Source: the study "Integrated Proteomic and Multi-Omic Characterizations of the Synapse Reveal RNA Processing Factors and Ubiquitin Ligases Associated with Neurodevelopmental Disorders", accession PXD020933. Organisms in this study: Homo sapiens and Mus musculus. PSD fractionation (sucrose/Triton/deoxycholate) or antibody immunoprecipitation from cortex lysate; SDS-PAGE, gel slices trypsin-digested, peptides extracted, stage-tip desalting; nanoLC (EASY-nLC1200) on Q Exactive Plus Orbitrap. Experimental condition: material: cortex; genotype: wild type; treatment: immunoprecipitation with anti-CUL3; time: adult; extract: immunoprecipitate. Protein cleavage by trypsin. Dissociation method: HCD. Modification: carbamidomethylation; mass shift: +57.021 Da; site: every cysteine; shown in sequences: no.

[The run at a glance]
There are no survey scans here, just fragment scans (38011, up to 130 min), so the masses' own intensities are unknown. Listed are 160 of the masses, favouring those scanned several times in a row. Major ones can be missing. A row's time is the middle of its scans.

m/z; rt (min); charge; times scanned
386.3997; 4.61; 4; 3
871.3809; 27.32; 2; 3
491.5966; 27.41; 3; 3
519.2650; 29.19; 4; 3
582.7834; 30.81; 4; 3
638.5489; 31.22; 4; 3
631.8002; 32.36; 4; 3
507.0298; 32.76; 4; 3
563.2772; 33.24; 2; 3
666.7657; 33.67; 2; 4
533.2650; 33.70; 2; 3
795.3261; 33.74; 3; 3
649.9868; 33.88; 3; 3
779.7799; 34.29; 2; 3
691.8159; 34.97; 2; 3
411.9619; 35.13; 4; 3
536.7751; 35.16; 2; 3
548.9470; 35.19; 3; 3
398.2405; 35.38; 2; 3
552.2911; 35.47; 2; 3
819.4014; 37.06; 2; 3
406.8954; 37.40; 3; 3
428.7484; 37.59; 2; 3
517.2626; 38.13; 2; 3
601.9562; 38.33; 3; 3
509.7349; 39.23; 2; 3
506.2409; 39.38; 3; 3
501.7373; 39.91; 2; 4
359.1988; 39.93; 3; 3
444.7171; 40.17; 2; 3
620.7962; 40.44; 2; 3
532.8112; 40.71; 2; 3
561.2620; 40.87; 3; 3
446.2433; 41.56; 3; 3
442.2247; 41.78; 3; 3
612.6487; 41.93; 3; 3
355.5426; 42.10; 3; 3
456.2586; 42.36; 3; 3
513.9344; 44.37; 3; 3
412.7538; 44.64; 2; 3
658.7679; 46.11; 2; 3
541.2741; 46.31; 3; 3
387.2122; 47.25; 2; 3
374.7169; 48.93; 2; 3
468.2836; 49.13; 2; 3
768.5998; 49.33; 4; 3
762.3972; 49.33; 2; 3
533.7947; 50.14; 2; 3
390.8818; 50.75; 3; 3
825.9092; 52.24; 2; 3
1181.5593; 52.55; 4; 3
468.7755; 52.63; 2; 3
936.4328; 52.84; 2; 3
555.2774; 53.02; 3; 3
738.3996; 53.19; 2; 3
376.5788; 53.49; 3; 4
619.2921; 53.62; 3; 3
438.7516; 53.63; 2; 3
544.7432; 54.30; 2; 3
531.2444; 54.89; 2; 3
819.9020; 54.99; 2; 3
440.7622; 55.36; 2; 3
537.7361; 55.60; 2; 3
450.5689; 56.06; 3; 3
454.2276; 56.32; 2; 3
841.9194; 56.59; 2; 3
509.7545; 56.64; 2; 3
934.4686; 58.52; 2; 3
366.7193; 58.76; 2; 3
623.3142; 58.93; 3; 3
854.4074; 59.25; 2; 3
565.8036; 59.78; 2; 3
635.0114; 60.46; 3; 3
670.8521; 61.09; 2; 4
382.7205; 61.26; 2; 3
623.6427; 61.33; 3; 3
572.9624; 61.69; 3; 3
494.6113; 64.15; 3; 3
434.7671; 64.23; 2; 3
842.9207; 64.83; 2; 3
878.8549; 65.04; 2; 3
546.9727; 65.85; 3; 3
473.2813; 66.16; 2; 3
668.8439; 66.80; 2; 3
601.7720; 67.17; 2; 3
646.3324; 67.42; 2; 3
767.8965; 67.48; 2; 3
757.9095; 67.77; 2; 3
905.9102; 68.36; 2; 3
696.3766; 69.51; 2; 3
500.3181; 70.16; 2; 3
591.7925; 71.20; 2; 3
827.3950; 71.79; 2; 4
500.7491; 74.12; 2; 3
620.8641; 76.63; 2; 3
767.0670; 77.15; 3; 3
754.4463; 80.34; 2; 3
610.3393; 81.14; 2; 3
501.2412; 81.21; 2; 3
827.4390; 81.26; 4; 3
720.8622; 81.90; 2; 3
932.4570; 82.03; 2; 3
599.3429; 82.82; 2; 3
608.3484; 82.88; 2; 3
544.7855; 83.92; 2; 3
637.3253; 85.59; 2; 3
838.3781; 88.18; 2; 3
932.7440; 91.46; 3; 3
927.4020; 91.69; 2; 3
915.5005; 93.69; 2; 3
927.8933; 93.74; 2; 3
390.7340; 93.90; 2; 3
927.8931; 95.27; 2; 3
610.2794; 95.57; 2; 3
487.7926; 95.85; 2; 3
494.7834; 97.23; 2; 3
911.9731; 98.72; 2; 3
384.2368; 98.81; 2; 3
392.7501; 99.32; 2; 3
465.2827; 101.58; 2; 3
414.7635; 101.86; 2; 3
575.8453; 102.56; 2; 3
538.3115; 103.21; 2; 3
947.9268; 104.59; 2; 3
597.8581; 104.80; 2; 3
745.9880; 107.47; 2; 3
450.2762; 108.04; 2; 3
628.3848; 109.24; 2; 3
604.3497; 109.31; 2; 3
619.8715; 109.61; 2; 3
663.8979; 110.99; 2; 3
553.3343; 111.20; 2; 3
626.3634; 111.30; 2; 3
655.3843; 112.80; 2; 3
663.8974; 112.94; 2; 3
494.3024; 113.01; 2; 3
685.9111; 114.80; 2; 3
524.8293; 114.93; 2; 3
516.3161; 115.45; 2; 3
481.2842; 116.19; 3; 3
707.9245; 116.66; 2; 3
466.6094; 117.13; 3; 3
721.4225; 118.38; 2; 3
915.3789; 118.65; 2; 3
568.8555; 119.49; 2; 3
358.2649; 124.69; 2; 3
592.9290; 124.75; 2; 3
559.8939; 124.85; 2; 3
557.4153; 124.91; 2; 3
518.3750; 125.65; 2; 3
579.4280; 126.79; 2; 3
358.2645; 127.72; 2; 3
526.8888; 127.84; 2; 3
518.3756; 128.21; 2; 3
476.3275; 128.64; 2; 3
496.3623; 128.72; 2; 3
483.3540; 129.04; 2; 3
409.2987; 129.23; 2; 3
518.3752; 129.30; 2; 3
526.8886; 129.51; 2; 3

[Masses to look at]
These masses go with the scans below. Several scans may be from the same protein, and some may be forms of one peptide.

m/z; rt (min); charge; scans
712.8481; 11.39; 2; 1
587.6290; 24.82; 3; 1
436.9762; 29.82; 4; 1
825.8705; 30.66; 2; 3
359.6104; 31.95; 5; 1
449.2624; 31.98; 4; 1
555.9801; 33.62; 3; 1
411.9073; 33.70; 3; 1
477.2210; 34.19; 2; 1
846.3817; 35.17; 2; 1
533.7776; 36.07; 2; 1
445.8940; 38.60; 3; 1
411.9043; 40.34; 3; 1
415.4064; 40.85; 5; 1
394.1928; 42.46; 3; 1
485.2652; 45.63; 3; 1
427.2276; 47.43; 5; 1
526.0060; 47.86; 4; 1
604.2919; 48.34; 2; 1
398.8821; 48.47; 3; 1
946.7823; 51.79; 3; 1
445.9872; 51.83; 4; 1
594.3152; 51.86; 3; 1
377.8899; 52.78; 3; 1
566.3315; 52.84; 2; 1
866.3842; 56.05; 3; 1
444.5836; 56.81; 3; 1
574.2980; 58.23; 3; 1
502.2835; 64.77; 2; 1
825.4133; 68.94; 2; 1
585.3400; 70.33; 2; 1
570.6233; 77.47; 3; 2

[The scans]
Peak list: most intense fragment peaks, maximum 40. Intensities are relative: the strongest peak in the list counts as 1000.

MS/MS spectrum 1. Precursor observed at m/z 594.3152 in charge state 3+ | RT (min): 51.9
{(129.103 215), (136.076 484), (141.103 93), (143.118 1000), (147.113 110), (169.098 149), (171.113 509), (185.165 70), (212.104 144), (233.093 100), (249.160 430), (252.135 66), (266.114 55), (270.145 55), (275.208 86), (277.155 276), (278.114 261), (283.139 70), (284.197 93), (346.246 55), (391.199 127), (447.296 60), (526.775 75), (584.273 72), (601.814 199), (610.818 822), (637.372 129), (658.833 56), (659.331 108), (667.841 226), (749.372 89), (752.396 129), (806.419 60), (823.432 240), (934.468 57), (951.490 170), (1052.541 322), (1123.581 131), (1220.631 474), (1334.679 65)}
Interpreted peaks:
| m/z | ion |
|---|---|
| 147.113 | y1 |
| 275.208 | y2 |
| 346.246 | y3 |
| 447.296 | y4 |
| 637.372 | y5 |
| 752.396 | y6 |
| 823.432 | y7 |
| 951.490 | y8 |
| 1052.541 | y9 |
| 526.775 | y9^2 |
| 1123.581 | y10 |
| 1220.631 | y11 |
| 610.818 | y11^2 |
| 1334.679 | y12 |
| 667.841 | y12^2 |
| 749.372 | y13^2 |
| 171.113 | b2 |
| 284.197 | b3 |
| 129.103 | y1-H2O |
| 934.468 | y8-NH3 |
| 601.814 | y11-H2O^2 |
| 658.833 | y12-H2O^2 |
| 659.331 | y12-NH3^2 |
| 143.118 | a2 |
| 141.103 | internal PA-CO |
| 169.098 | internal PA |
| 212.104 | internal NP |
| 249.160 | internal IY-CO |
| 252.135 | internal PAT-H2O |
| 270.145 | internal PAT |
| 277.155 | internal IY |
| 278.114 | internal YN |
| 283.139 | internal NPA |
| 391.199 | internal IYN |
| 584.273 | internal PATQAD |
| 136.076 | immonium Y |
ID: AVIYNPATQADW(+3.99)TAKK
P(correct): 90%

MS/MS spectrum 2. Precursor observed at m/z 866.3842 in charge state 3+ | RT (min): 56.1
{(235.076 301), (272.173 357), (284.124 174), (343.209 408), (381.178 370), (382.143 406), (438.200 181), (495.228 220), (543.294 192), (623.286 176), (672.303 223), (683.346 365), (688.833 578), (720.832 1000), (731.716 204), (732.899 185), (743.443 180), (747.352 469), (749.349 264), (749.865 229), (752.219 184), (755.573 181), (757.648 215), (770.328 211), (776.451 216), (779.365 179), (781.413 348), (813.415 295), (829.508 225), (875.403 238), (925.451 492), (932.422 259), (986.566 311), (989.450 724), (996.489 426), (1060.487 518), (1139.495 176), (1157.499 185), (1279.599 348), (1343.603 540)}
Interpreted peaks:
| m/z | ion |
|---|---|
| 272.173 | y2 |
| 343.209 | y3 |
| 543.294 | y5 |
| 747.352 | y7 |
| 875.403 | y9 |
| 438.200 | y9^2 |
| 932.422 | y10 |
| 989.450 | y11 |
| 495.228 | y11^2 |
| 1060.487 | y12 |
| 1343.603 | y15 |
| 672.303 | y15^2 |
| 720.832 | y16^2 |
| 749.349 | y17^2 |
| 770.328 | b6 |
| 1157.499 | b11 |
| 683.346 | y7-CH4SO |
| 925.451 | y11-CH4SO |
| 996.489 | y12-CH4SO |
| 1279.599 | y15-CH4SO |
| 688.833 | y16-CH4SO^2 |
| 1139.495 | b11-H2O |
| 284.124 | internal PGE |
| 381.178 | internal PPGE |
ID: SMFLQM(+31.99)GTTAGPPGEAGGGAGM(+15.99)AEAPR
P(correct): 25%
Other possibilities: SM(+31.99)FLQMGTTAGPPGEAGGGAGM(+15.99)AEAPR (prob. 10%)
The doubt is over which residue is modified.

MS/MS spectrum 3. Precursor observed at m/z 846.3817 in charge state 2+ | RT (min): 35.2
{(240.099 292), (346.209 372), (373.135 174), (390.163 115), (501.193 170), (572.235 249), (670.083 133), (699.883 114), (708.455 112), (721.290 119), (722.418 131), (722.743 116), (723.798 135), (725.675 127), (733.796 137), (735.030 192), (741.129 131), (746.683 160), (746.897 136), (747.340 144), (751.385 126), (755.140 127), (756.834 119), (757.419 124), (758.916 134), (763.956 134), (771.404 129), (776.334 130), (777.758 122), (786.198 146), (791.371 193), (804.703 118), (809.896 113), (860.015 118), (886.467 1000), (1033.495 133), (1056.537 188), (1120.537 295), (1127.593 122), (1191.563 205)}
Interpreted peaks:
| m/z | ion |
|---|---|
| 346.209 | y3 |
| 886.467 | y8 |
| 1033.495 | y9 |
| 1120.537 | y10 |
| 1191.563 | y11 |
| 373.135 | b3 |
| 501.193 | b4 |
| 572.235 | b5 |
| 771.404 | y7-H2O |
| 1056.537 | y10-CH4SO |
| 240.099 | b2-H2O |
ID: (+42.01)-NTDQASM(+15.99)PENTVAQK
P(correct): 40%

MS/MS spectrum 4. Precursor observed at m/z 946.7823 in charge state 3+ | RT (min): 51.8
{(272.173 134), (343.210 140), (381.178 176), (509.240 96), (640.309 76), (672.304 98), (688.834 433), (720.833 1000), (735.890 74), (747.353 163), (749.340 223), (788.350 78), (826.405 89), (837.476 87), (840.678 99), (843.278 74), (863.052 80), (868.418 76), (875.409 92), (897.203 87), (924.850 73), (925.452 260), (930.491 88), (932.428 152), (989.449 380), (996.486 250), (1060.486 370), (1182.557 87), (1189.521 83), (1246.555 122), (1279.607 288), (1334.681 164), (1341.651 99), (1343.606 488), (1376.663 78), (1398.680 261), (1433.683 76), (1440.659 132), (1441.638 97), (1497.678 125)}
Interpreted peaks:
| m/z | ion |
|---|---|
| 272.173 | y2 |
| 343.210 | y3 |
| 747.353 | y7 |
| 875.409 | y9 |
| 932.428 | y10 |
| 989.449 | y11 |
| 1060.486 | y12 |
| 1189.521 | y13 |
| 1246.555 | y14 |
| 1343.606 | y15 |
| 672.304 | y15^2 |
| 1440.659 | y16 |
| 720.833 | y16^2 |
| 1497.678 | y17 |
| 749.340 | y17^2 |
| 1341.651 | b12 |
| 1398.680 | b13 |
| 925.452 | b18^2 |
| 996.486 | y12-CH4SO |
| 1182.557 | y14-CH4SO |
| 1279.607 | y15-CH4SO |
| 640.309 | y15-CH4SO^2 |
| 1376.663 | y16-CH4SO |
| 688.834 | y16-CH4SO^2 |
| 1433.683 | y17-CH4SO |
| 381.178 | internal PPGE |
| 509.240 | internal PPGEAG |
ID: IKSMFLQM(+31.99)GTTAGPPGEAGGGAGM(+15.99)AEAPR
P(correct): 20%
Other possibilities: IKSM(+31.99)FLQMGTTAGPPGEAGGGAGM(+15.99)AEAPR (prob. 15%)
The doubt is over which residue is modified.

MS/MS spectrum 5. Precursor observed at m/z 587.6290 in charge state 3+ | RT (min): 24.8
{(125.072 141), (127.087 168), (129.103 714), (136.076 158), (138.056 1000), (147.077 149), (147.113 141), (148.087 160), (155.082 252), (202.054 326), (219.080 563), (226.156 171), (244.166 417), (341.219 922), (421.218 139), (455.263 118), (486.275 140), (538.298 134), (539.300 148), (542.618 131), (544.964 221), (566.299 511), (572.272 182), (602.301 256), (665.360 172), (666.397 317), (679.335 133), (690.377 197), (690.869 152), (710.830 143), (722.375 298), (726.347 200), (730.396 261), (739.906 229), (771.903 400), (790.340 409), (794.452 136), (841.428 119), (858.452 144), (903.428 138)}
Interpreted peaks:
| m/z | ion |
|---|---|
| 147.113 | y1 |
| 244.166 | y2 |
| 341.219 | y3 |
| 455.263 | y4 |
| 602.301 | y5 |
| 730.396 | y6 |
| 858.452 | y7 |
| 486.275 | y8^2 |
| 722.375 | y12^2 |
| 771.903 | y13^2 |
| 219.080 | b2 |
| 790.340 | b7 |
| 903.428 | b8 |
| 710.830 | b12^2 |
| 129.103 | y1-H2O |
| 226.156 | y2-H2O |
| 538.298 | y5-CH4SO |
| 666.397 | y6-CH4SO |
| 794.452 | y7-CH4SO |
| 841.428 | y7-NH3 |
| 421.218 | y7-NH3^2 |
| 739.906 | y13-CH4SO^2 |
| 155.082 | b2-CH4SO |
| 726.347 | b7-CH4SO |
| 566.299 | precursor-CH4SO^3 |
ID: AM(+15.99)VNKDDIQKM(+15.99)NPPK
P(correct): 99%

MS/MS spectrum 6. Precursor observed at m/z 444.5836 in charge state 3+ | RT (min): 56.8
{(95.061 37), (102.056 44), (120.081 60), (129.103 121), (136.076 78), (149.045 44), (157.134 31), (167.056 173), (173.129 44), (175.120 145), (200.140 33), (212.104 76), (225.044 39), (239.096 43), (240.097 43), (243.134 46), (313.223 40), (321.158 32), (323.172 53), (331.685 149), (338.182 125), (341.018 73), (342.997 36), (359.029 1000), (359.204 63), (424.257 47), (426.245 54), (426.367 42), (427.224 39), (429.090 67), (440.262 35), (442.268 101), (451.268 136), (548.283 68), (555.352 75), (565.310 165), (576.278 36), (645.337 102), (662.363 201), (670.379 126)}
Interpreted peaks:
| m/z | ion |
|---|---|
| 175.120 | y1 |
| 338.182 | y2 |
| 451.268 | y3 |
| 565.310 | y4 |
| 662.363 | y5 |
| 331.685 | y5^2 |
| 200.140 | b2 |
| 313.223 | b3 |
| 442.268 | b4 |
| 555.352 | b5 |
| 670.379 | b6 |
| 321.158 | y2-NH3 |
| 548.283 | y4-NH3 |
| 645.337 | y5-NH3 |
| 323.172 | y5-NH3^2 |
| 424.257 | b4-H2O |
| 212.104 | internal PN |
| 243.134 | internal LE |
| 102.056 | immonium E |
| 136.076 | immonium Y |
ID: KALELDPNLYR
P(correct): 99%

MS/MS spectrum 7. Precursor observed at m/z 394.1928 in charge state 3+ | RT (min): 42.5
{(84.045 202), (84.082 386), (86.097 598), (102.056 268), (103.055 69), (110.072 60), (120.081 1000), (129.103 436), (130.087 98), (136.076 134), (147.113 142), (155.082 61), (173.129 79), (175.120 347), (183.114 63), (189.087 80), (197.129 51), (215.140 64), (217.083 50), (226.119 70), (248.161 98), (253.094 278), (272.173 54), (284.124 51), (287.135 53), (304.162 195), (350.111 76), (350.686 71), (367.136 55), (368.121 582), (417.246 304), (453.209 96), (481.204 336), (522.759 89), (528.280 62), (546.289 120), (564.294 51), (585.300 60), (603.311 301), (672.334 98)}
Interpreted peaks:
| m/z | ion |
|---|---|
| 175.120 | y1 |
| 304.162 | y2 |
| 417.246 | y3 |
| 546.289 | y4 |
| 603.311 | y5 |
| 350.686 | y6^2 |
| 253.094 | b2 |
| 368.121 | b3 |
| 481.204 | b4 |
| 287.135 | y2-NH3 |
| 528.280 | y4-H2O |
| 585.300 | y5-H2O |
| 350.111 | b3-H2O |
| 453.209 | a4 |
| 155.082 | internal PG |
| 284.124 | internal PGE |
| 84.045 | immonium E-H2O |
| 86.097 | immonium L/I |
| 102.056 | immonium E |
| 110.072 | immonium H |
ID: DHN(+0.98)IPGELER
P(correct): 99%

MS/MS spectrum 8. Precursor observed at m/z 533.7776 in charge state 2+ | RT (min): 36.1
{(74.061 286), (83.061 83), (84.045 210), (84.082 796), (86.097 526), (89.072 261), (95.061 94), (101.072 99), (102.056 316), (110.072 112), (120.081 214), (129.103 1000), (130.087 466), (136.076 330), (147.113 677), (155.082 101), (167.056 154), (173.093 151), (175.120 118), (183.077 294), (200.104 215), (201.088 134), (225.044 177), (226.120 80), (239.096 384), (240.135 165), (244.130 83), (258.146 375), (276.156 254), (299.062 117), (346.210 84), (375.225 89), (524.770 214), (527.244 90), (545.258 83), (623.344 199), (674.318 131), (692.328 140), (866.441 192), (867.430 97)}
Interpreted peaks:
| m/z | ion |
|---|---|
| 147.113 | y1 |
| 276.156 | y2 |
| 375.225 | y3 |
| 623.344 | y5 |
| 201.088 | b2 |
| 545.258 | b5 |
| 692.328 | b6 |
| 129.103 | y1-H2O |
| 130.087 | y1-NH3 |
| 258.146 | y2-H2O |
| 183.077 | b2-H2O |
| 527.244 | b5-H2O |
| 674.318 | b6-H2O |
| 173.093 | a2 |
| 524.770 | precursor-H2O^2 |
| 74.061 | immonium T |
| 84.045 | immonium E-H2O |
| 84.082 | immonium K-NH3 |
| 102.056 | immonium E |
| 120.081 | immonium F |
ID: (+27.99)-ATDKTFVEK
P(correct): 90%

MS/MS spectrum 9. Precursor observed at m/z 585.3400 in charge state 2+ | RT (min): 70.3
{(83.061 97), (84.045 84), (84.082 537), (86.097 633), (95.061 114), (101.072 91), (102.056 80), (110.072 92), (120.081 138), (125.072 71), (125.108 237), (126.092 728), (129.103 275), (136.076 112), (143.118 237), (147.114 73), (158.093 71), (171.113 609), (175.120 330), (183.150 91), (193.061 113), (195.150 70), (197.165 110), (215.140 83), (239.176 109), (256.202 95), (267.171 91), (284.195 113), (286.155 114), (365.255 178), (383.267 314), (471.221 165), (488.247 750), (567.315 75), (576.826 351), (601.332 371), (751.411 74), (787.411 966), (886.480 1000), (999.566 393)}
Interpreted peaks:
| m/z | ion |
|---|---|
| 175.120 | y1 |
| 488.247 | y4 |
| 601.332 | y5 |
| 787.411 | y6 |
| 886.480 | y7 |
| 999.566 | y8 |
| 171.113 | b1 |
| 284.195 | b2 |
| 383.267 | b3 |
| 158.093 | y1-NH3 |
| 286.155 | y2-H2O |
| 471.221 | y4-NH3 |
| 267.171 | b2-NH3 |
| 365.255 | b3-H2O |
| 143.118 | a1 |
| 256.202 | a2 |
| 576.826 | precursor-NH3^2 |
| 84.045 | immonium E-H2O |
| 84.082 | immonium K-NH3 |
| 86.097 | immonium L/I |
| 102.056 | immonium E |
ID: (+42.01)-KLVWIPSER
P(correct): 90%

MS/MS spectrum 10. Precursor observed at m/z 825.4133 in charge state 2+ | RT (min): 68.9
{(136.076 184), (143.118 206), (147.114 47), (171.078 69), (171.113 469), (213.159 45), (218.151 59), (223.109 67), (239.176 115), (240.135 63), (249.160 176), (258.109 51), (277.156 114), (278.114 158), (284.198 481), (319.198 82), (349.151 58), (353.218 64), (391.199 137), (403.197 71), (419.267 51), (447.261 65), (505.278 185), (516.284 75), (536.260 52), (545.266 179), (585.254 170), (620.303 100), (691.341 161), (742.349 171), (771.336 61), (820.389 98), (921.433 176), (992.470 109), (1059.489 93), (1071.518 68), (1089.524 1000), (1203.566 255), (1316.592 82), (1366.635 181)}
Compared with scan 1, the neutral mass is about 131.11 Da lighter. The peaks in common include scan 1's b2, b3 and y1. Moved by the same mass, divided by the ion's charge: that scan's y8 to 820.389 (y7 here), y9 to 921.433 (y8 here), y10 to 992.470 (y9 here), y11 to 1089.524 (y10 here), y11^2 to 545.266 (y10^2 here).
Interpreted peaks:
| m/z | ion |
|---|---|
| 147.114 | y1 |
| 218.151 | y2 |
| 319.198 | y3 |
| 505.278 | y4 |
| 620.303 | y5 |
| 691.341 | y6 |
| 820.389 | y7 |
| 921.433 | y8 |
| 992.470 | y9 |
| 1089.524 | y10 |
| 545.266 | y10^2 |
| 1203.566 | y11 |
| 1366.635 | y12 |
| 171.113 | b2 |
| 284.198 | b3 |
| 447.261 | b4 |
| 1071.518 | y10-H2O |
| 536.260 | y10-H2O^2 |
| 143.118 | a2 |
| 419.267 | a4 |
| 213.159 | internal VI |
| 249.160 | internal IY-CO |
| 277.156 | internal IY |
| 278.114 | internal YN |
| 391.199 | internal IYN |
| 585.254 | internal PATQ(+0.98)AD |
| 136.076 | immonium Y |
ID: AVIYNPATQ(+0.98)ADWTAK
P(correct): 99%

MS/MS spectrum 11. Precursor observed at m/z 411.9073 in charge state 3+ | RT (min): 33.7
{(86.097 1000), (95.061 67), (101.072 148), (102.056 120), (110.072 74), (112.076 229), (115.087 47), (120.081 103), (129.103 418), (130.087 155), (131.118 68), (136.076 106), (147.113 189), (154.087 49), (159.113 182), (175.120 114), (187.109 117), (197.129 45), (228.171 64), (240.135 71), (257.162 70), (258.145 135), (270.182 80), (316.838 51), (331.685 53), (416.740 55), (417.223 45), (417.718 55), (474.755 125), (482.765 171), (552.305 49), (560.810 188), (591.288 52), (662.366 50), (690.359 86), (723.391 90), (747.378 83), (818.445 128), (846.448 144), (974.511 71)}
Interpreted peaks:
| m/z | ion |
|---|---|
| 147.113 | y1 |
| 482.765 | y8^2 |
| 560.810 | y9^2 |
| 270.182 | b2 |
| 129.103 | y1-H2O |
| 130.087 | y1-NH3 |
| 257.162 | y2-H2O |
| 258.145 | y2-NH3 |
| 552.305 | y9-NH3^2 |
| 86.097 | immonium L/I |
| 101.072 | immonium Q |
| 136.076 | immonium Y |
ID: IK(+27.99)VGRDYVQK
P(correct): 35%
Other possibilities: (+27.99)-IKVGRDYVQK (prob. 5%)
The doubt is over which residue is modified.

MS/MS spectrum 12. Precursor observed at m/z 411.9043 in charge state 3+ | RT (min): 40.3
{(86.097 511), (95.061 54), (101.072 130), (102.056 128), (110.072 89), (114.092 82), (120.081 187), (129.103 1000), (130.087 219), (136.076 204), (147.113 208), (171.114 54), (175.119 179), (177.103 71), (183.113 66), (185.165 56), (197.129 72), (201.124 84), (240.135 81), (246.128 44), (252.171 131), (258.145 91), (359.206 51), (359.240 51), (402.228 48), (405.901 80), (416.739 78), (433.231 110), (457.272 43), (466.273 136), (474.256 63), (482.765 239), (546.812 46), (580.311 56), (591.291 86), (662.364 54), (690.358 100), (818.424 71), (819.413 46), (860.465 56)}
Interpreted peaks:
| m/z | ion |
|---|---|
| 147.113 | y1 |
| 433.231 | y7^2 |
| 482.765 | y8^2 |
| 546.812 | y9^2 |
| 860.465 | b7 |
| 129.103 | y1-H2O |
| 130.087 | y1-NH3 |
| 258.145 | y2-NH3 |
| 474.256 | y8-NH3^2 |
| 252.171 | b2-H2O |
| 114.092 | a1 |
| 405.901 | precursor-H2O^3 |
| 86.097 | immonium L/I |
| 101.072 | immonium Q |
| 136.076 | immonium Y |
ID: (+27.99)-IKVGRDYVQK
P(correct): 40%

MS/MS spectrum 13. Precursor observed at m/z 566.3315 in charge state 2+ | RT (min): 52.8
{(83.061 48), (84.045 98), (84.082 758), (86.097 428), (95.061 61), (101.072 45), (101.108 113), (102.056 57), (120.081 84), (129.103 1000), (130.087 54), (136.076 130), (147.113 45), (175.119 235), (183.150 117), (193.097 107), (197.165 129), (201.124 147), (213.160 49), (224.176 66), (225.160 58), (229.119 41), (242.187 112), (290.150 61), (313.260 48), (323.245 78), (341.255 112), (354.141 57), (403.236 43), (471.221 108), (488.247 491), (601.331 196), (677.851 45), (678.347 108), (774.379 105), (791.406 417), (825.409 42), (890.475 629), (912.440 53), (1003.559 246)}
Against scan 9, this peptide measures about 38.02 Da lighter. Shared peaks include scan 9's y1, y4 and y5.
Interpreted peaks:
| m/z | ion |
|---|---|
| 175.119 | y1 |
| 488.247 | y4 |
| 601.331 | y5 |
| 791.406 | y6 |
| 890.475 | y7 |
| 1003.559 | y8 |
| 242.187 | b2 |
| 341.255 | b3 |
| 471.221 | y4-NH3 |
| 774.379 | y6-NH3 |
| 224.176 | b2-H2O |
| 225.160 | b2-NH3 |
| 323.245 | b3-H2O |
| 101.108 | a1 |
| 313.260 | a3 |
| 213.160 | internal LV |
| 290.150 | internal VW(+3.99) |
| 403.236 | internal LVW(+3.99) |
| 84.045 | immonium E-H2O |
| 84.082 | immonium K-NH3 |
| 86.097 | immonium L/I |
| 102.056 | immonium E |
ID: KLVW(+3.99)IPSER
P(correct): 90%

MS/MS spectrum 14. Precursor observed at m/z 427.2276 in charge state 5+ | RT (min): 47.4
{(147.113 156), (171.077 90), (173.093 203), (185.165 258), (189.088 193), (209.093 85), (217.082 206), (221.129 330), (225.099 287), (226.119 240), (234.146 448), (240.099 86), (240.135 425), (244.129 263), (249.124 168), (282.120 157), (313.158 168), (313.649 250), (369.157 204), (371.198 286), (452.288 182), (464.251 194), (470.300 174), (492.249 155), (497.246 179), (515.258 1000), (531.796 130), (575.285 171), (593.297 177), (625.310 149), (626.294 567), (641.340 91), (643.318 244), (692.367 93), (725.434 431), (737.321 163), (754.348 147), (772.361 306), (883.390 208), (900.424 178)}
Interpreted peaks:
| m/z | ion |
|---|---|
| 147.113 | y1 |
| 234.146 | y2 |
| 515.258 | y5 |
| 643.318 | y6 |
| 772.361 | y7 |
| 900.424 | y8 |
| 173.093 | b2 |
| 497.246 | y5-H2O |
| 625.310 | y6-H2O |
| 626.294 | y6-NH3 |
| 313.158 | y6-H2O^2 |
| 313.649 | y6-NH3^2 |
| 754.348 | y7-H2O |
| 883.390 | y8-NH3 |
| 189.088 | internal TD-CO |
| 217.082 | internal TD |
| 221.129 | internal TF-CO |
| 225.099 | internal SH |
| 244.129 | internal DK |
| 249.124 | internal TF |
| 282.120 | internal GSH |
| 470.300 | internal VEKL |
| 492.249 | internal DKTF |
ID: ATDKTFVEKLVQEQGSHSK
P(correct): 90%

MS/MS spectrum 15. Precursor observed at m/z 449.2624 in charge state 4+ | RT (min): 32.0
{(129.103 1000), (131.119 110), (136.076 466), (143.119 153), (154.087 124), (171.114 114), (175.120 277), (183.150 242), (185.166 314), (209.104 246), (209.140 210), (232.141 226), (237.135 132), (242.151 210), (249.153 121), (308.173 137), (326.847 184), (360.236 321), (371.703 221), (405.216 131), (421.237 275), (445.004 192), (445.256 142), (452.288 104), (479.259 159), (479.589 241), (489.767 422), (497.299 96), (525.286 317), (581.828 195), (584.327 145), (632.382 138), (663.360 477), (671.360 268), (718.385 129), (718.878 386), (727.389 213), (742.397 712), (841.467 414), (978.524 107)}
Interpreted peaks:
| m/z | ion |
|---|---|
| 175.120 | y1 |
| 232.141 | y2 |
| 360.236 | y3 |
| 497.299 | y4 |
| 249.153 | y4^2 |
| 584.327 | y5 |
| 671.360 | y6 |
| 742.397 | y7 |
| 371.703 | y7^2 |
| 841.467 | y8 |
| 421.237 | y8^2 |
| 978.524 | y9 |
| 489.767 | y9^2 |
| 326.847 | y9^3 |
| 525.286 | y10^2 |
| 581.828 | y11^2 |
| 663.360 | y12^2 |
| 727.389 | y13^2 |
| 632.382 | b5 |
| 718.385 | y13-H2O^2 |
| 718.878 | y13-NH3^2 |
| 452.288 | b4-NH3 |
| 445.004 | precursor-NH3^4 |
| 143.119 | internal VA-CO |
| 171.114 | internal VA |
| 209.104 | internal AH |
| 209.140 | internal HV-CO |
| 237.135 | internal HV |
| 242.151 | internal IQ |
| 308.173 | internal AHV |
| 405.216 | internal IQY |
| 136.076 | immonium Y |
| 445.256 | precursor-NH3^4+i |
ID: KVIQYLAHVASSHKGR
P(correct): 99%

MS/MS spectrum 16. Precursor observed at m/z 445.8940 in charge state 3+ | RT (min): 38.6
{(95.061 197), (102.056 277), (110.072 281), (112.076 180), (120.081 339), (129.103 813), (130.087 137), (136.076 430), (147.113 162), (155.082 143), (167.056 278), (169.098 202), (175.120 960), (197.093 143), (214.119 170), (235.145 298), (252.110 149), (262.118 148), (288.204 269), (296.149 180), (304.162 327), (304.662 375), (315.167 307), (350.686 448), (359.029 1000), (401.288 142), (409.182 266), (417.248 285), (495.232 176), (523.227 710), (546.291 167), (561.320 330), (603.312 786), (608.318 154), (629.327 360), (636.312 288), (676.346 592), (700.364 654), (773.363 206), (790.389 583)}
Against scan 7, the neutral mass is about 155.10 Da heavier. Shared peaks include that scan's y1, y2, y3, y4, y5 and y6^2. Moved by the same mass: scan 7's b3 to 523.227 (b4 here), b4 to 636.312 (b5 here).
Interpreted peaks:
| m/z | ion |
|---|---|
| 175.120 | y1 |
| 304.162 | y2 |
| 417.248 | y3 |
| 546.291 | y4 |
| 603.312 | y5 |
| 700.364 | y6 |
| 350.686 | y6^2 |
| 409.182 | b3 |
| 523.227 | b4 |
| 262.118 | b4^2 |
| 636.312 | b5 |
| 790.389 | b7 |
| 773.363 | b7-NH3 |
| 129.103 | a1 |
| 495.232 | a4 |
| 608.318 | a5 |
| 155.082 | internal PG |
| 252.110 | internal HN |
| 102.056 | immonium E |
| 110.072 | immonium H |
ID: (+27.99)-KDHNIPGELER
P(correct): 50%
Other possibilities: K(+27.99)DHNIPGELER (prob. 15%)
The doubt is over which residue is modified.

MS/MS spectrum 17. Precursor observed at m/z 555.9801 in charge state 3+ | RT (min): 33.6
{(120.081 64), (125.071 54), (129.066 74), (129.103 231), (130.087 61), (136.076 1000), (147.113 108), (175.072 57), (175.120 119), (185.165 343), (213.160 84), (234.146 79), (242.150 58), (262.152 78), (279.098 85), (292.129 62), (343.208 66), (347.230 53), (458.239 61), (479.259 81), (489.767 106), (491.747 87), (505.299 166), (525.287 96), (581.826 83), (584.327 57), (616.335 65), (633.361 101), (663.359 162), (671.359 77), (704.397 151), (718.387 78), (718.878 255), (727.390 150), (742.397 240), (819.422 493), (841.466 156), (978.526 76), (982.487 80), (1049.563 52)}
Against scan 15, this peptide measures about 128.10 Da lighter. The peaks in common include scan 15's y7, y8, y9, y9^2, y10^2, y11^2, y12^2 and y13^2.
Interpreted peaks:
| m/z | ion |
|---|---|
| 175.120 | y1 |
| 584.327 | y5 |
| 671.359 | y6 |
| 742.397 | y7 |
| 841.466 | y8 |
| 978.526 | y9 |
| 489.767 | y9^2 |
| 1049.563 | y10 |
| 525.287 | y10^2 |
| 581.826 | y11^2 |
| 663.359 | y12^2 |
| 727.390 | y13^2 |
| 213.160 | b2 |
| 343.208 | y3-NH3 |
| 718.387 | y13-H2O^2 |
| 718.878 | y13-NH3^2 |
| 185.165 | a2 |
| 175.072 | internal SS |
| 242.150 | internal IQ |
| 292.129 | internal QY |
| 136.076 | immonium Y |
ID: VIQYLAHVASSHKGR
P(correct): 99%

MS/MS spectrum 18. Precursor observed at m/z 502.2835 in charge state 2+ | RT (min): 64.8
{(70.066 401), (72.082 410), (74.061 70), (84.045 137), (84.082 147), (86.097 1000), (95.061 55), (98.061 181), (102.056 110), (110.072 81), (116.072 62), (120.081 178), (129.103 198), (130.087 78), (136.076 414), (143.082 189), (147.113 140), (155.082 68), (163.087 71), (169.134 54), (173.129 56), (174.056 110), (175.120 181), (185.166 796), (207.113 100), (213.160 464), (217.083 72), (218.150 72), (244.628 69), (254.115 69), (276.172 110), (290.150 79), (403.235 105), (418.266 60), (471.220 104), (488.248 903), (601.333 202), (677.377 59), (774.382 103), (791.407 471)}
Against scan 13, the neutral mass is about 128.10 Da lighter. Shared peaks include scan 13's y1, y4, y5 and y6. Shifted by that mass: that scan's b3 to 213.160 (b2 here).
Interpreted peaks:
| m/z | ion |
|---|---|
| 175.120 | y1 |
| 488.248 | y4 |
| 244.628 | y4^2 |
| 601.333 | y5 |
| 791.407 | y6 |
| 213.160 | b2 |
| 403.235 | b3 |
| 471.220 | y4-NH3 |
| 774.382 | y6-NH3 |
| 185.166 | a2 |
| 217.083 | internal SE |
| 290.150 | internal VW(+3.99) |
| 70.066 | immonium P |
| 72.082 | immonium V |
| 84.045 | immonium E-H2O |
| 86.097 | immonium L/I |
| 102.056 | immonium E |
ID: LVW(+3.99)IPSER
P(correct): 90%

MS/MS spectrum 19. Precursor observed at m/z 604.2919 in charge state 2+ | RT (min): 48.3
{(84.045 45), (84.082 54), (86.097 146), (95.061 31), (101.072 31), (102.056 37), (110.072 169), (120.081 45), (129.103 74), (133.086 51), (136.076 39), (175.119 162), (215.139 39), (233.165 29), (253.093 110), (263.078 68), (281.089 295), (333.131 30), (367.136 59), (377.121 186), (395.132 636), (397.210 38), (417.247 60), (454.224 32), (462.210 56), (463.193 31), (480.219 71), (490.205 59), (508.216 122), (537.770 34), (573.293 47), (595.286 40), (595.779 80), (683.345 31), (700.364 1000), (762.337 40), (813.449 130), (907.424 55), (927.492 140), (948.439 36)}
Against scan 7, the neutral mass is about 27.01 Da heavier. Recurring here: that scan's y1 and y3. Moved by the same mass: scan 7's b3 to 395.132, b4 to 508.216.
Interpreted peaks:
| m/z | ion |
|---|---|
| 175.119 | y1 |
| 417.247 | y3 |
| 700.364 | y6 |
| 813.449 | y7 |
| 927.492 | y8 |
| 281.089 | b2 |
| 395.132 | b3 |
| 508.216 | b4 |
| 263.078 | b2-H2O |
| 377.121 | b3-H2O |
| 490.205 | b4-H2O |
| 253.093 | a2 |
| 367.136 | a3 |
| 480.219 | a4 |
| 595.286 | precursor-H2O^2 |
| 595.779 | precursor-NH3^2 |
| 397.210 | internal IPGE |
| 84.045 | immonium E-H2O |
| 86.097 | immonium L/I |
| 102.056 | immonium E |
| 110.072 | immonium H |
ID: (+27.99)-DHNIPGELER
P(correct): 80%

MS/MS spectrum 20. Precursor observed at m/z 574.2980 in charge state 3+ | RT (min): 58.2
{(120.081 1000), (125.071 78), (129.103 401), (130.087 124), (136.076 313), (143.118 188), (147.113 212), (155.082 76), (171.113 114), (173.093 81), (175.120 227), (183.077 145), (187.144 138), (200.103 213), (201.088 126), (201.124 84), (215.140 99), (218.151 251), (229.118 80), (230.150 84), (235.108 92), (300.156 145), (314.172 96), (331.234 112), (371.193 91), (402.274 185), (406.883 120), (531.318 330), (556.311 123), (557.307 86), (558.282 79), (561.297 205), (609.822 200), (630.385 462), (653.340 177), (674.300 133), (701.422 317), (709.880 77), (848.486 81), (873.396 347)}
Interpreted peaks:
| m/z | ion |
|---|---|
| 147.113 | y1 |
| 218.151 | y2 |
| 331.234 | y3 |
| 402.274 | y4 |
| 531.318 | y5 |
| 630.385 | y6 |
| 701.422 | y7 |
| 848.486 | y8 |
| 200.103 | b2 |
| 873.396 | b8 |
| 129.103 | y1-H2O |
| 130.087 | y1-NH3 |
| 201.124 | y2-NH3 |
| 183.077 | b2-NH3 |
| 143.118 | internal AV-CO |
| 171.113 | internal AV |
| 173.093 | internal Q(+0.98)A-CO |
| 201.088 | internal Q(+0.98)A |
| 229.118 | internal VE |
| 230.150 | internal TK |
| 300.156 | internal AVE |
| 314.172 | internal EAL |
| 371.193 | internal AVEA |
| 120.081 | immonium F |
ID: AQTKEQ(+0.98)ADFAVEALAK
P(correct): 90%

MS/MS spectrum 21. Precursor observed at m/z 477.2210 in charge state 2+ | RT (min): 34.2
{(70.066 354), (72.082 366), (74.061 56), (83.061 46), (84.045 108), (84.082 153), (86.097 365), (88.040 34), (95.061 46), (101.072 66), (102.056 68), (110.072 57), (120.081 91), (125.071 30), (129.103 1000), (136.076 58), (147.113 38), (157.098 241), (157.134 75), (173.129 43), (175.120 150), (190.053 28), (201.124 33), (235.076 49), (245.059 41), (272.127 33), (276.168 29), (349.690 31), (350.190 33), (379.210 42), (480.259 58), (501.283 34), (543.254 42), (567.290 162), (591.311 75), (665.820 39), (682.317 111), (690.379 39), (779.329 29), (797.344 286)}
Interpreted peaks:
| m/z | ion |
|---|---|
| 175.120 | y1 |
| 379.210 | y3 |
| 480.259 | y4 |
| 567.290 | y5 |
| 682.317 | y6 |
| 797.344 | y7 |
| 157.098 | b2 |
| 272.127 | b3 |
| 779.329 | b8 |
| 129.103 | a2 |
| 72.082 | immonium V |
| 74.061 | immonium T |
| 88.040 | immonium D |
| 120.081 | immonium F |
ID: GVDDSTGFR
P(correct): 99%

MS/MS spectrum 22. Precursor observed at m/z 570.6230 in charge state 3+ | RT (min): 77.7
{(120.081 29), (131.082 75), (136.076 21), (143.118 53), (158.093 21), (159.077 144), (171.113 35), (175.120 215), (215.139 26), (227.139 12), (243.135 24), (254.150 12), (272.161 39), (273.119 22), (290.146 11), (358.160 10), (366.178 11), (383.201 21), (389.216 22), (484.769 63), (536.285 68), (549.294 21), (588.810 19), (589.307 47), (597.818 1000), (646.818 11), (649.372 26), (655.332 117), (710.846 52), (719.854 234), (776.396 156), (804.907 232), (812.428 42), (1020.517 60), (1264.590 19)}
Interpreted peaks:
| m/z | ion |
|---|---|
| 175.120 | y1 |
| 290.146 | y2 |
| 389.216 | y3 |
| 536.285 | y4 |
| 649.372 | y5 |
| 812.428 | y6 |
| 484.769 | y7^2 |
| 549.294 | y8^2 |
| 597.818 | y9^2 |
| 655.332 | y10^2 |
| 719.854 | y11^2 |
| 776.396 | y12^2 |
| 804.907 | y13^2 |
| 159.077 | b2 |
| 272.161 | b3 |
| 158.093 | y1-NH3 |
| 273.119 | y2-NH3 |
| 588.810 | y9-H2O^2 |
| 589.307 | y9-NH3^2 |
| 646.818 | y10-NH3^2 |
| 254.150 | b3-H2O |
| 131.082 | a2 |
| 143.118 | internal GL-CO |
| 171.113 | internal GL |
| 215.139 | internal LE-CO |
| 243.135 | internal LE |
| 358.160 | internal LED |
| 120.081 | immonium F |
| 136.076 | immonium Y |
ID: TGLEDPERYLFVDR
P(correct): 99%

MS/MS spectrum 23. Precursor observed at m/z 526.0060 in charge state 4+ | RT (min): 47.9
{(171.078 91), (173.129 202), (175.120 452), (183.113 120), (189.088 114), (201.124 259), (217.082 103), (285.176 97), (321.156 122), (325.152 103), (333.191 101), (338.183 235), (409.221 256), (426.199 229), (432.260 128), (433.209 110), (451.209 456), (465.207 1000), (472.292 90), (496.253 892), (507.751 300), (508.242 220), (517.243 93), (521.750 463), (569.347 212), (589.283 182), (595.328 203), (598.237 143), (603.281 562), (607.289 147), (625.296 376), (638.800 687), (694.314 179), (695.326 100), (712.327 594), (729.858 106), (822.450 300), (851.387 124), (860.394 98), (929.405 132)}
Interpreted peaks:
| m/z | ion |
|---|---|
| 175.120 | y1 |
| 338.183 | y2 |
| 409.221 | y3 |
| 496.253 | y4 |
| 625.296 | y5 |
| 712.327 | y6 |
| 451.209 | b3 |
| 598.237 | b4 |
| 929.405 | b7 |
| 465.207 | b7^2 |
| 521.750 | b8^2 |
| 603.281 | b9^2 |
| 638.800 | b10^2 |
| 426.199 | b10^3 |
| 321.156 | y2-NH3 |
| 607.289 | y5-H2O |
| 694.314 | y6-H2O |
| 729.858 | b12-H2O^2 |
| 173.129 | internal IS-CO |
| 183.113 | internal IS-H2O |
| 189.088 | internal SE-CO |
| 201.124 | internal IS |
| 217.082 | internal SE |
ID: (+27.99)-RHEM(+15.99)PPHIYAISESAYR
P(correct): 80%

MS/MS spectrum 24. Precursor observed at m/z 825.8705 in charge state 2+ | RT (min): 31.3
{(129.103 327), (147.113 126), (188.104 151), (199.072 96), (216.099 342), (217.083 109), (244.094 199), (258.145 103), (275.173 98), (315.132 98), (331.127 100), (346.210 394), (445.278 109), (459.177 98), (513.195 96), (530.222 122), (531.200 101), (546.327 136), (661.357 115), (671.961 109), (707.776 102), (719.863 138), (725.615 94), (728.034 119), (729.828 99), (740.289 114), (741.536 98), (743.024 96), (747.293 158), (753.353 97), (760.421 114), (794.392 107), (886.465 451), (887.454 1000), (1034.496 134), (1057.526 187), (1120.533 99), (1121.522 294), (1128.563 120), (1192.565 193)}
Interpreted peaks:
| m/z | ion |
|---|---|
| 147.113 | y1 |
| 275.173 | y2 |
| 346.210 | y3 |
| 445.278 | y4 |
| 546.327 | y5 |
| 661.357 | y6 |
| 887.454 | y8 |
| 1034.496 | y9 |
| 1121.522 | y10 |
| 1192.565 | y11 |
| 216.099 | b2 |
| 331.127 | b3 |
| 530.222 | b5 |
| 129.103 | y1-H2O |
| 258.145 | y2-NH3 |
| 1057.526 | y10-CH4SO |
| 1128.563 | y11-CH4SO |
| 199.072 | b2-NH3 |
| 513.195 | b5-NH3 |
| 188.104 | a2 |
| 217.083 | internal TD |
| 244.094 | internal DQ |
| 315.132 | internal DQA |
ID: NTDQASM(+15.99)PEN(+0.98)TVAQK
P(correct): 99%

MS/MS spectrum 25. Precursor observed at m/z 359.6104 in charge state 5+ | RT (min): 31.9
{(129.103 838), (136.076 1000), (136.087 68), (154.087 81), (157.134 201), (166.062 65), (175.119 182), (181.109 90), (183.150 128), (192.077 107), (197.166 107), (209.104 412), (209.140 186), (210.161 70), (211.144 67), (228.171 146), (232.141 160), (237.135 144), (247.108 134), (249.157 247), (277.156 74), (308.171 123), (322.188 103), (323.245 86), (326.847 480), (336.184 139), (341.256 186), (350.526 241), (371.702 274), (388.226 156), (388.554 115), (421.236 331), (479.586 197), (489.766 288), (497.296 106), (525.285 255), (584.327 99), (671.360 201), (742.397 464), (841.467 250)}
Same neutral mass as scan 15, in a different charge state and at about the same time. Recurring here: scan 15's y6, y7, y7^2, y8, y8^2, y9^2, y9^3 and y10^2.
Interpreted peaks:
| m/z | ion |
|---|---|
| 175.119 | y1 |
| 232.141 | y2 |
| 497.296 | y4 |
| 584.327 | y5 |
| 671.360 | y6 |
| 336.184 | y6^2 |
| 742.397 | y7 |
| 371.702 | y7^2 |
| 841.467 | y8 |
| 421.236 | y8^2 |
| 489.766 | y9^2 |
| 326.847 | y9^3 |
| 525.285 | y10^2 |
| 350.526 | y10^3 |
| 228.171 | b2 |
| 341.256 | b3 |
| 210.161 | b2-H2O |
| 211.144 | b2-NH3 |
| 323.245 | b3-H2O |
| 181.109 | internal AH-CO |
| 209.104 | internal AH |
| 209.140 | internal HV-CO |
| 237.135 | internal HV |
| 277.156 | internal YL |
| 308.171 | internal AHV |
| 322.188 | internal LAH |
| 136.076 | immonium Y |
ID: KVIQYLAHVASSHKGR
P(correct): 99%

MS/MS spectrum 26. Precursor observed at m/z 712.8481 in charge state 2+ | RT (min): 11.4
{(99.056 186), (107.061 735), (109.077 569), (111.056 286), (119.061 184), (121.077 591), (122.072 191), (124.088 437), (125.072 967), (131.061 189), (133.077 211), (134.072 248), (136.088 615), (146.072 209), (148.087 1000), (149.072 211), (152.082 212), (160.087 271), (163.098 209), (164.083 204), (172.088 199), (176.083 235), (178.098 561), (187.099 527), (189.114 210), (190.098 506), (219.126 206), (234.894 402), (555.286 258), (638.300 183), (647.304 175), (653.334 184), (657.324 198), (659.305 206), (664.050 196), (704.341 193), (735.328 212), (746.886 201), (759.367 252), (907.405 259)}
Interpreted peaks: -
ID: none found

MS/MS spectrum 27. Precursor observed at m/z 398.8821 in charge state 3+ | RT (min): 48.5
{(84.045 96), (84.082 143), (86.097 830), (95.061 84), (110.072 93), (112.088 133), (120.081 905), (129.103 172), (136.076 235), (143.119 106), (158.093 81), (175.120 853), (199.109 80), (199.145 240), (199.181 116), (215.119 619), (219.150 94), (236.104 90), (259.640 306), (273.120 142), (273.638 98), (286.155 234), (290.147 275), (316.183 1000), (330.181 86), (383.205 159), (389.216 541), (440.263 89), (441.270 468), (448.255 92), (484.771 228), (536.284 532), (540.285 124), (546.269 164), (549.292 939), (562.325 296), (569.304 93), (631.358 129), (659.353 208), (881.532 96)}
Relative to scan 22, the neutral mass is about 515.22 Da lighter. Shared peaks include that scan's y1, y2, y3, y4, y7^2 and y8^2.
Interpreted peaks:
| m/z | ion |
|---|---|
| 175.120 | y1 |
| 290.147 | y2 |
| 389.216 | y3 |
| 536.284 | y4 |
| 484.771 | y7^2 |
| 549.292 | y8^2 |
| 383.205 | b3 |
| 546.269 | b4 |
| 273.638 | b4^2 |
| 659.353 | b5 |
| 330.181 | b5^2 |
| 158.093 | y1-NH3 |
| 273.120 | y2-NH3 |
| 259.640 | y4-H2O^2 |
| 631.358 | y5-H2O |
| 316.183 | y5-H2O^2 |
| 540.285 | y8-H2O^2 |
| 199.109 | a2 |
| 84.045 | immonium E-H2O |
| 86.097 | immonium L/I |
| 112.088 | immonium R-NH3 |
| 120.081 | immonium F |
| 136.076 | immonium Y |
ID: PERYLFVDR
P(correct): 99%

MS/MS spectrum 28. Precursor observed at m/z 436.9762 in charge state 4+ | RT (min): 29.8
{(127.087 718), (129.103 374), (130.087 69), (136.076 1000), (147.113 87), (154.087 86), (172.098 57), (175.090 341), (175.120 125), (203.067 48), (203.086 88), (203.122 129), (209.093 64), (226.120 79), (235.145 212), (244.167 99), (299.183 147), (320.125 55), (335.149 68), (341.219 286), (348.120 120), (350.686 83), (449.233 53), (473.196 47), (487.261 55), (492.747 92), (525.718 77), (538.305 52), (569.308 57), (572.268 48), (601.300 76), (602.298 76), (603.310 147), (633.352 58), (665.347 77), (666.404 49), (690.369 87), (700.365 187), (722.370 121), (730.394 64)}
Compared with scan 5, this peptide measures about 15.99 Da lighter. Shared peaks include that scan's y1, y2, y3, y5, y6 and y12^2. Shifted by that mass: scan 5's b2 to 203.086.
Interpreted peaks:
| m/z | ion |
|---|---|
| 147.113 | y1 |
| 244.167 | y2 |
| 341.219 | y3 |
| 602.298 | y5 |
| 730.394 | y6 |
| 601.300 | y10^2 |
| 665.347 | y11^2 |
| 722.370 | y12^2 |
| 203.086 | b2 |
| 129.103 | y1-H2O |
| 130.087 | y1-NH3 |
| 633.352 | y11-CH4SO^2 |
| 690.369 | y12-CH4SO^2 |
| 175.090 | a2 |
ID: AMVNKDDIQKM(+15.99)NPPK
P(correct): 99%

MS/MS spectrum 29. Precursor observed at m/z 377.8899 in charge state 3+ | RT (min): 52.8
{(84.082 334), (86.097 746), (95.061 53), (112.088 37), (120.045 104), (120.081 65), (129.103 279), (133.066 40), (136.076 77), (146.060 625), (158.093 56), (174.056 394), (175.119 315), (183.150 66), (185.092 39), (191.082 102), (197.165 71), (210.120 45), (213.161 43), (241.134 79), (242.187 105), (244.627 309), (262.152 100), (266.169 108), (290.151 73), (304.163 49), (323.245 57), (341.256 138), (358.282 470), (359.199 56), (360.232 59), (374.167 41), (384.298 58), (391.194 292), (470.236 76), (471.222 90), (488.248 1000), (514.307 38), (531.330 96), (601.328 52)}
Same neutral mass as scan 13, at another charge and at about the same time. Shared peaks include scan 13's b2, b3, y1, y4 and y5.
Interpreted peaks:
| m/z | ion |
|---|---|
| 175.119 | y1 |
| 304.163 | y2 |
| 391.194 | y3 |
| 488.248 | y4 |
| 244.627 | y4^2 |
| 601.328 | y5 |
| 242.187 | b2 |
| 341.256 | b3 |
| 531.330 | b4 |
| 266.169 | b4^2 |
| 158.093 | y1-NH3 |
| 374.167 | y3-NH3 |
| 470.236 | y4-H2O |
| 471.222 | y4-NH3 |
| 323.245 | b3-H2O |
| 514.307 | b4-NH3 |
| 185.092 | internal PS |
| 213.161 | internal LV |
| 290.151 | internal VW(+3.99) |
| 84.082 | immonium K-NH3 |
| 86.097 | immonium L/I |
| 112.088 | immonium R-NH3 |
ID: KLVW(+3.99)IPSER
P(correct): 90%

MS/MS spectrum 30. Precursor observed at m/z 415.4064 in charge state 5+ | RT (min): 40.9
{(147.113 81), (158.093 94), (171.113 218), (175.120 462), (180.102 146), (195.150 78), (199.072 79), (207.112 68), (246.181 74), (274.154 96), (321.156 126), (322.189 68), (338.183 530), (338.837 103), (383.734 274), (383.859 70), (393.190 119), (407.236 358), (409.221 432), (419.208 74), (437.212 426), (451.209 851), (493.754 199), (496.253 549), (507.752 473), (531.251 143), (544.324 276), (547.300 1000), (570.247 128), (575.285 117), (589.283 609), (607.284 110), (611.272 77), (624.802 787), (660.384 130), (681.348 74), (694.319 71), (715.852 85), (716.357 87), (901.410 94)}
Interpreted peaks:
| m/z | ion |
|---|---|
| 175.120 | y1 |
| 338.183 | y2 |
| 409.221 | y3 |
| 496.253 | y4 |
| 570.247 | b4 |
| 901.410 | b7 |
| 451.209 | b7^2 |
| 507.752 | b8^2 |
| 338.837 | b8^3 |
| 589.283 | b9^2 |
| 393.190 | b9^3 |
| 624.802 | b10^2 |
| 681.348 | b11^2 |
| 158.093 | y1-NH3 |
| 321.156 | y2-NH3 |
| 607.284 | y5-H2O |
| 694.319 | y6-H2O |
| 715.852 | b12-H2O^2 |
| 716.357 | b12-H2O^2+i |
ID: RHEM(+15.99)PPHIYAISESAYR
P(correct): 99%

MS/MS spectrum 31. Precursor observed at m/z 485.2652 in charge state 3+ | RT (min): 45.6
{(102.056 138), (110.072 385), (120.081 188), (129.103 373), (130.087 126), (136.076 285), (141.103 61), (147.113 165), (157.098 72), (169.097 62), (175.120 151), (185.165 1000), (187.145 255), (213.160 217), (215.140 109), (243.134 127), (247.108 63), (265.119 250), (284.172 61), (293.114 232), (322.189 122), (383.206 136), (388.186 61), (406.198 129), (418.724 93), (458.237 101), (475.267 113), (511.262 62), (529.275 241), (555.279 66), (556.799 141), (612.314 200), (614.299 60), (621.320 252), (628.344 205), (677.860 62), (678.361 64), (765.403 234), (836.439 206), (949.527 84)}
Interpreted peaks:
| m/z | ion |
|---|---|
| 147.113 | y1 |
| 284.172 | y2 |
| 458.237 | y4 |
| 529.275 | y5 |
| 628.344 | y6 |
| 765.403 | y7 |
| 383.206 | y7^2 |
| 836.439 | y8 |
| 418.724 | y8^2 |
| 949.527 | y9 |
| 475.267 | y9^2 |
| 556.799 | y10^2 |
| 621.320 | y11^2 |
| 677.860 | y12^2 |
| 213.160 | b2 |
| 129.103 | y1-H2O |
| 130.087 | y1-NH3 |
| 511.262 | y5-H2O |
| 612.314 | y11-H2O^2 |
| 185.165 | a2 |
| 215.140 | internal IQ(+0.98)-CO |
| 243.134 | internal IQ(+0.98) |
| 265.119 | internal Q(+0.98)Y-CO |
| 293.114 | internal Q(+0.98)Y |
| 322.189 | internal LAH |
| 406.198 | internal IQ(+0.98)Y |
| 110.072 | immonium H |
| 136.076 | immonium Y |
| 678.361 | y12^2+i |
ID: VIQ(+0.98)YLAHVASSHK
P(correct): 99%

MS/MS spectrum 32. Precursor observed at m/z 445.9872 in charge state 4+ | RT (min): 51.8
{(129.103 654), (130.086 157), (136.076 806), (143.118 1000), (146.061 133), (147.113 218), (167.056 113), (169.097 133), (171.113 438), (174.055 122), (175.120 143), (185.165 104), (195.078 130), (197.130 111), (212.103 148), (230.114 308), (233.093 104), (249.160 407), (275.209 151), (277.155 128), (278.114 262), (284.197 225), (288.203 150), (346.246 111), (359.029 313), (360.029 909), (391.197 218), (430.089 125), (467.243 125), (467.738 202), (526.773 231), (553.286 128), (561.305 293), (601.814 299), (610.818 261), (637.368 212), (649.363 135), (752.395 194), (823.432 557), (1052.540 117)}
Same neutral mass as scan 1, in a different charge state and at about the same time. Shared peaks include that scan's y2, y3, y5, y6, y7, y9, y9^2 and y11^2.
Interpreted peaks:
| m/z | ion |
|---|---|
| 147.113 | y1 |
| 275.209 | y2 |
| 346.246 | y3 |
| 637.368 | y5 |
| 752.395 | y6 |
| 823.432 | y7 |
| 1052.540 | y9 |
| 526.773 | y9^2 |
| 610.818 | y11^2 |
| 171.113 | b2 |
| 284.197 | b3 |
| 561.305 | b5 |
| 129.103 | y1-H2O |
| 130.086 | y1-NH3 |
| 467.243 | y8-H2O^2 |
| 467.738 | y8-NH3^2 |
| 553.286 | y10-H2O^2 |
| 601.814 | y11-H2O^2 |
| 143.118 | a2 |
| 169.097 | internal PA |
| 212.103 | internal NP |
| 230.114 | internal TQ |
| 249.160 | internal IY-CO |
| 277.155 | internal IY |
| 278.114 | internal YN |
| 391.197 | internal IYN |
| 136.076 | immonium Y |
ID: AVIYNPATQADW(+3.99)TAKK
P(correct): 90%

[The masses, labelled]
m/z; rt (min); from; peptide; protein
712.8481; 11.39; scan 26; no label; -
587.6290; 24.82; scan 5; AM(+15.99)VNKDDIQKM(+15.99)NPPK; Myh10
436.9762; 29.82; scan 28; AMVNKDDIQKM(+15.99)NPPK; Myh10
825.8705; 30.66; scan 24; NTDQASM(+15.99)PEN(+0.98)TVAQK; Myh10
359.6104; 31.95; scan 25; KVIQYLAHVASSHKGR; Myh10
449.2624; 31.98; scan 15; KVIQYLAHVASSHKGR; Myh10
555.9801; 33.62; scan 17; VIQYLAHVASSHKGR; Myh10
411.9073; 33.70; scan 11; IK(+27.99)VGRDYVQK (only a guess); Myh10 (or a close relative), if the peptide is right
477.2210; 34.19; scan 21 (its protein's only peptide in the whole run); GVDDSTGFR; Pde2a (rests on one peptide)
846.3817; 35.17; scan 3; (+42.01)-NTDQASM(+15.99)PENTVAQK (only a guess); Myh10, if the peptide is right
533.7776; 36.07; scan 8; (+27.99)-ATDKTFVEK; Myh10
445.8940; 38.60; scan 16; (+27.99)-KDHNIPGELER (uncertain); Myh10, if the peptide is right
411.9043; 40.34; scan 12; (+27.99)-IKVGRDYVQK (only a guess); Myh10 (or a close relative), if the peptide is right
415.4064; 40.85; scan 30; RHEM(+15.99)PPHIYAISESAYR; Myh10
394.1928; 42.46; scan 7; DHN(+0.98)IPGELER; Myh10
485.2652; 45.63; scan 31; VIQ(+0.98)YLAHVASSHK; Myh10 (or a close relative)
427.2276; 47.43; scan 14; ATDKTFVEKLVQEQGSHSK; Myh10
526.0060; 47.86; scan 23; (+27.99)-RHEM(+15.99)PPHIYAISESAYR (uncertain); Myh10, if the peptide is right
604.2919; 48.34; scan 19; (+27.99)-DHNIPGELER (uncertain); Myh10, if the peptide is right
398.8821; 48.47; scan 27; PERYLFVDR; Myh10
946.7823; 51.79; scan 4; IKSMFLQM(+31.99)GTTAGPPGEAGGGAGM(+15.99)AEAPR (only a guess); Ppp1r9b, if the peptide is right
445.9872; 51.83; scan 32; AVIYNPATQADW(+3.99)TAKK; Myh10
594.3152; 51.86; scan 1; AVIYNPATQADW(+3.99)TAKK; Myh10
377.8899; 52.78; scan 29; KLVW(+3.99)IPSER; Myh10
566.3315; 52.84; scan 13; KLVW(+3.99)IPSER; Myh10
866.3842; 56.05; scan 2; SMFLQM(+31.99)GTTAGPPGEAGGGAGM(+15.99)AEAPR (only a guess); Ppp1r9b, if the peptide is right
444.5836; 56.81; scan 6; KALELDPNLYR; Myh11
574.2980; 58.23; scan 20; AQTKEQ(+0.98)ADFAVEALAK; Myh10 (or a close relative)
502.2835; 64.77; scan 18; LVW(+3.99)IPSER; Myh10
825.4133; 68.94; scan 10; AVIYNPATQ(+0.98)ADWTAK; Myh10
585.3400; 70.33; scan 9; (+42.01)-KLVWIPSER; Myh10
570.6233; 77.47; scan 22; TGLEDPERYLFVDR; Myh10

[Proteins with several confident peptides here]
- Scans 1, 5, 7, 8, 9, 10, 13, 14, 15, 17, 18, 20, 22, 24, 25, 27, 28, 29, 30, 31 and 32: 16 peptides of Myosin-10 (Myh10, Q61879). These scans cover residues 5-42, 69-83, 147-163, 190-205, 207-216, 366-380, 411-426 and 544-562 of its 1976 residues. 2 of the peptides could also come from a close relative. Scans 3, 11, 12, 16, 19 and 23 may belong here too.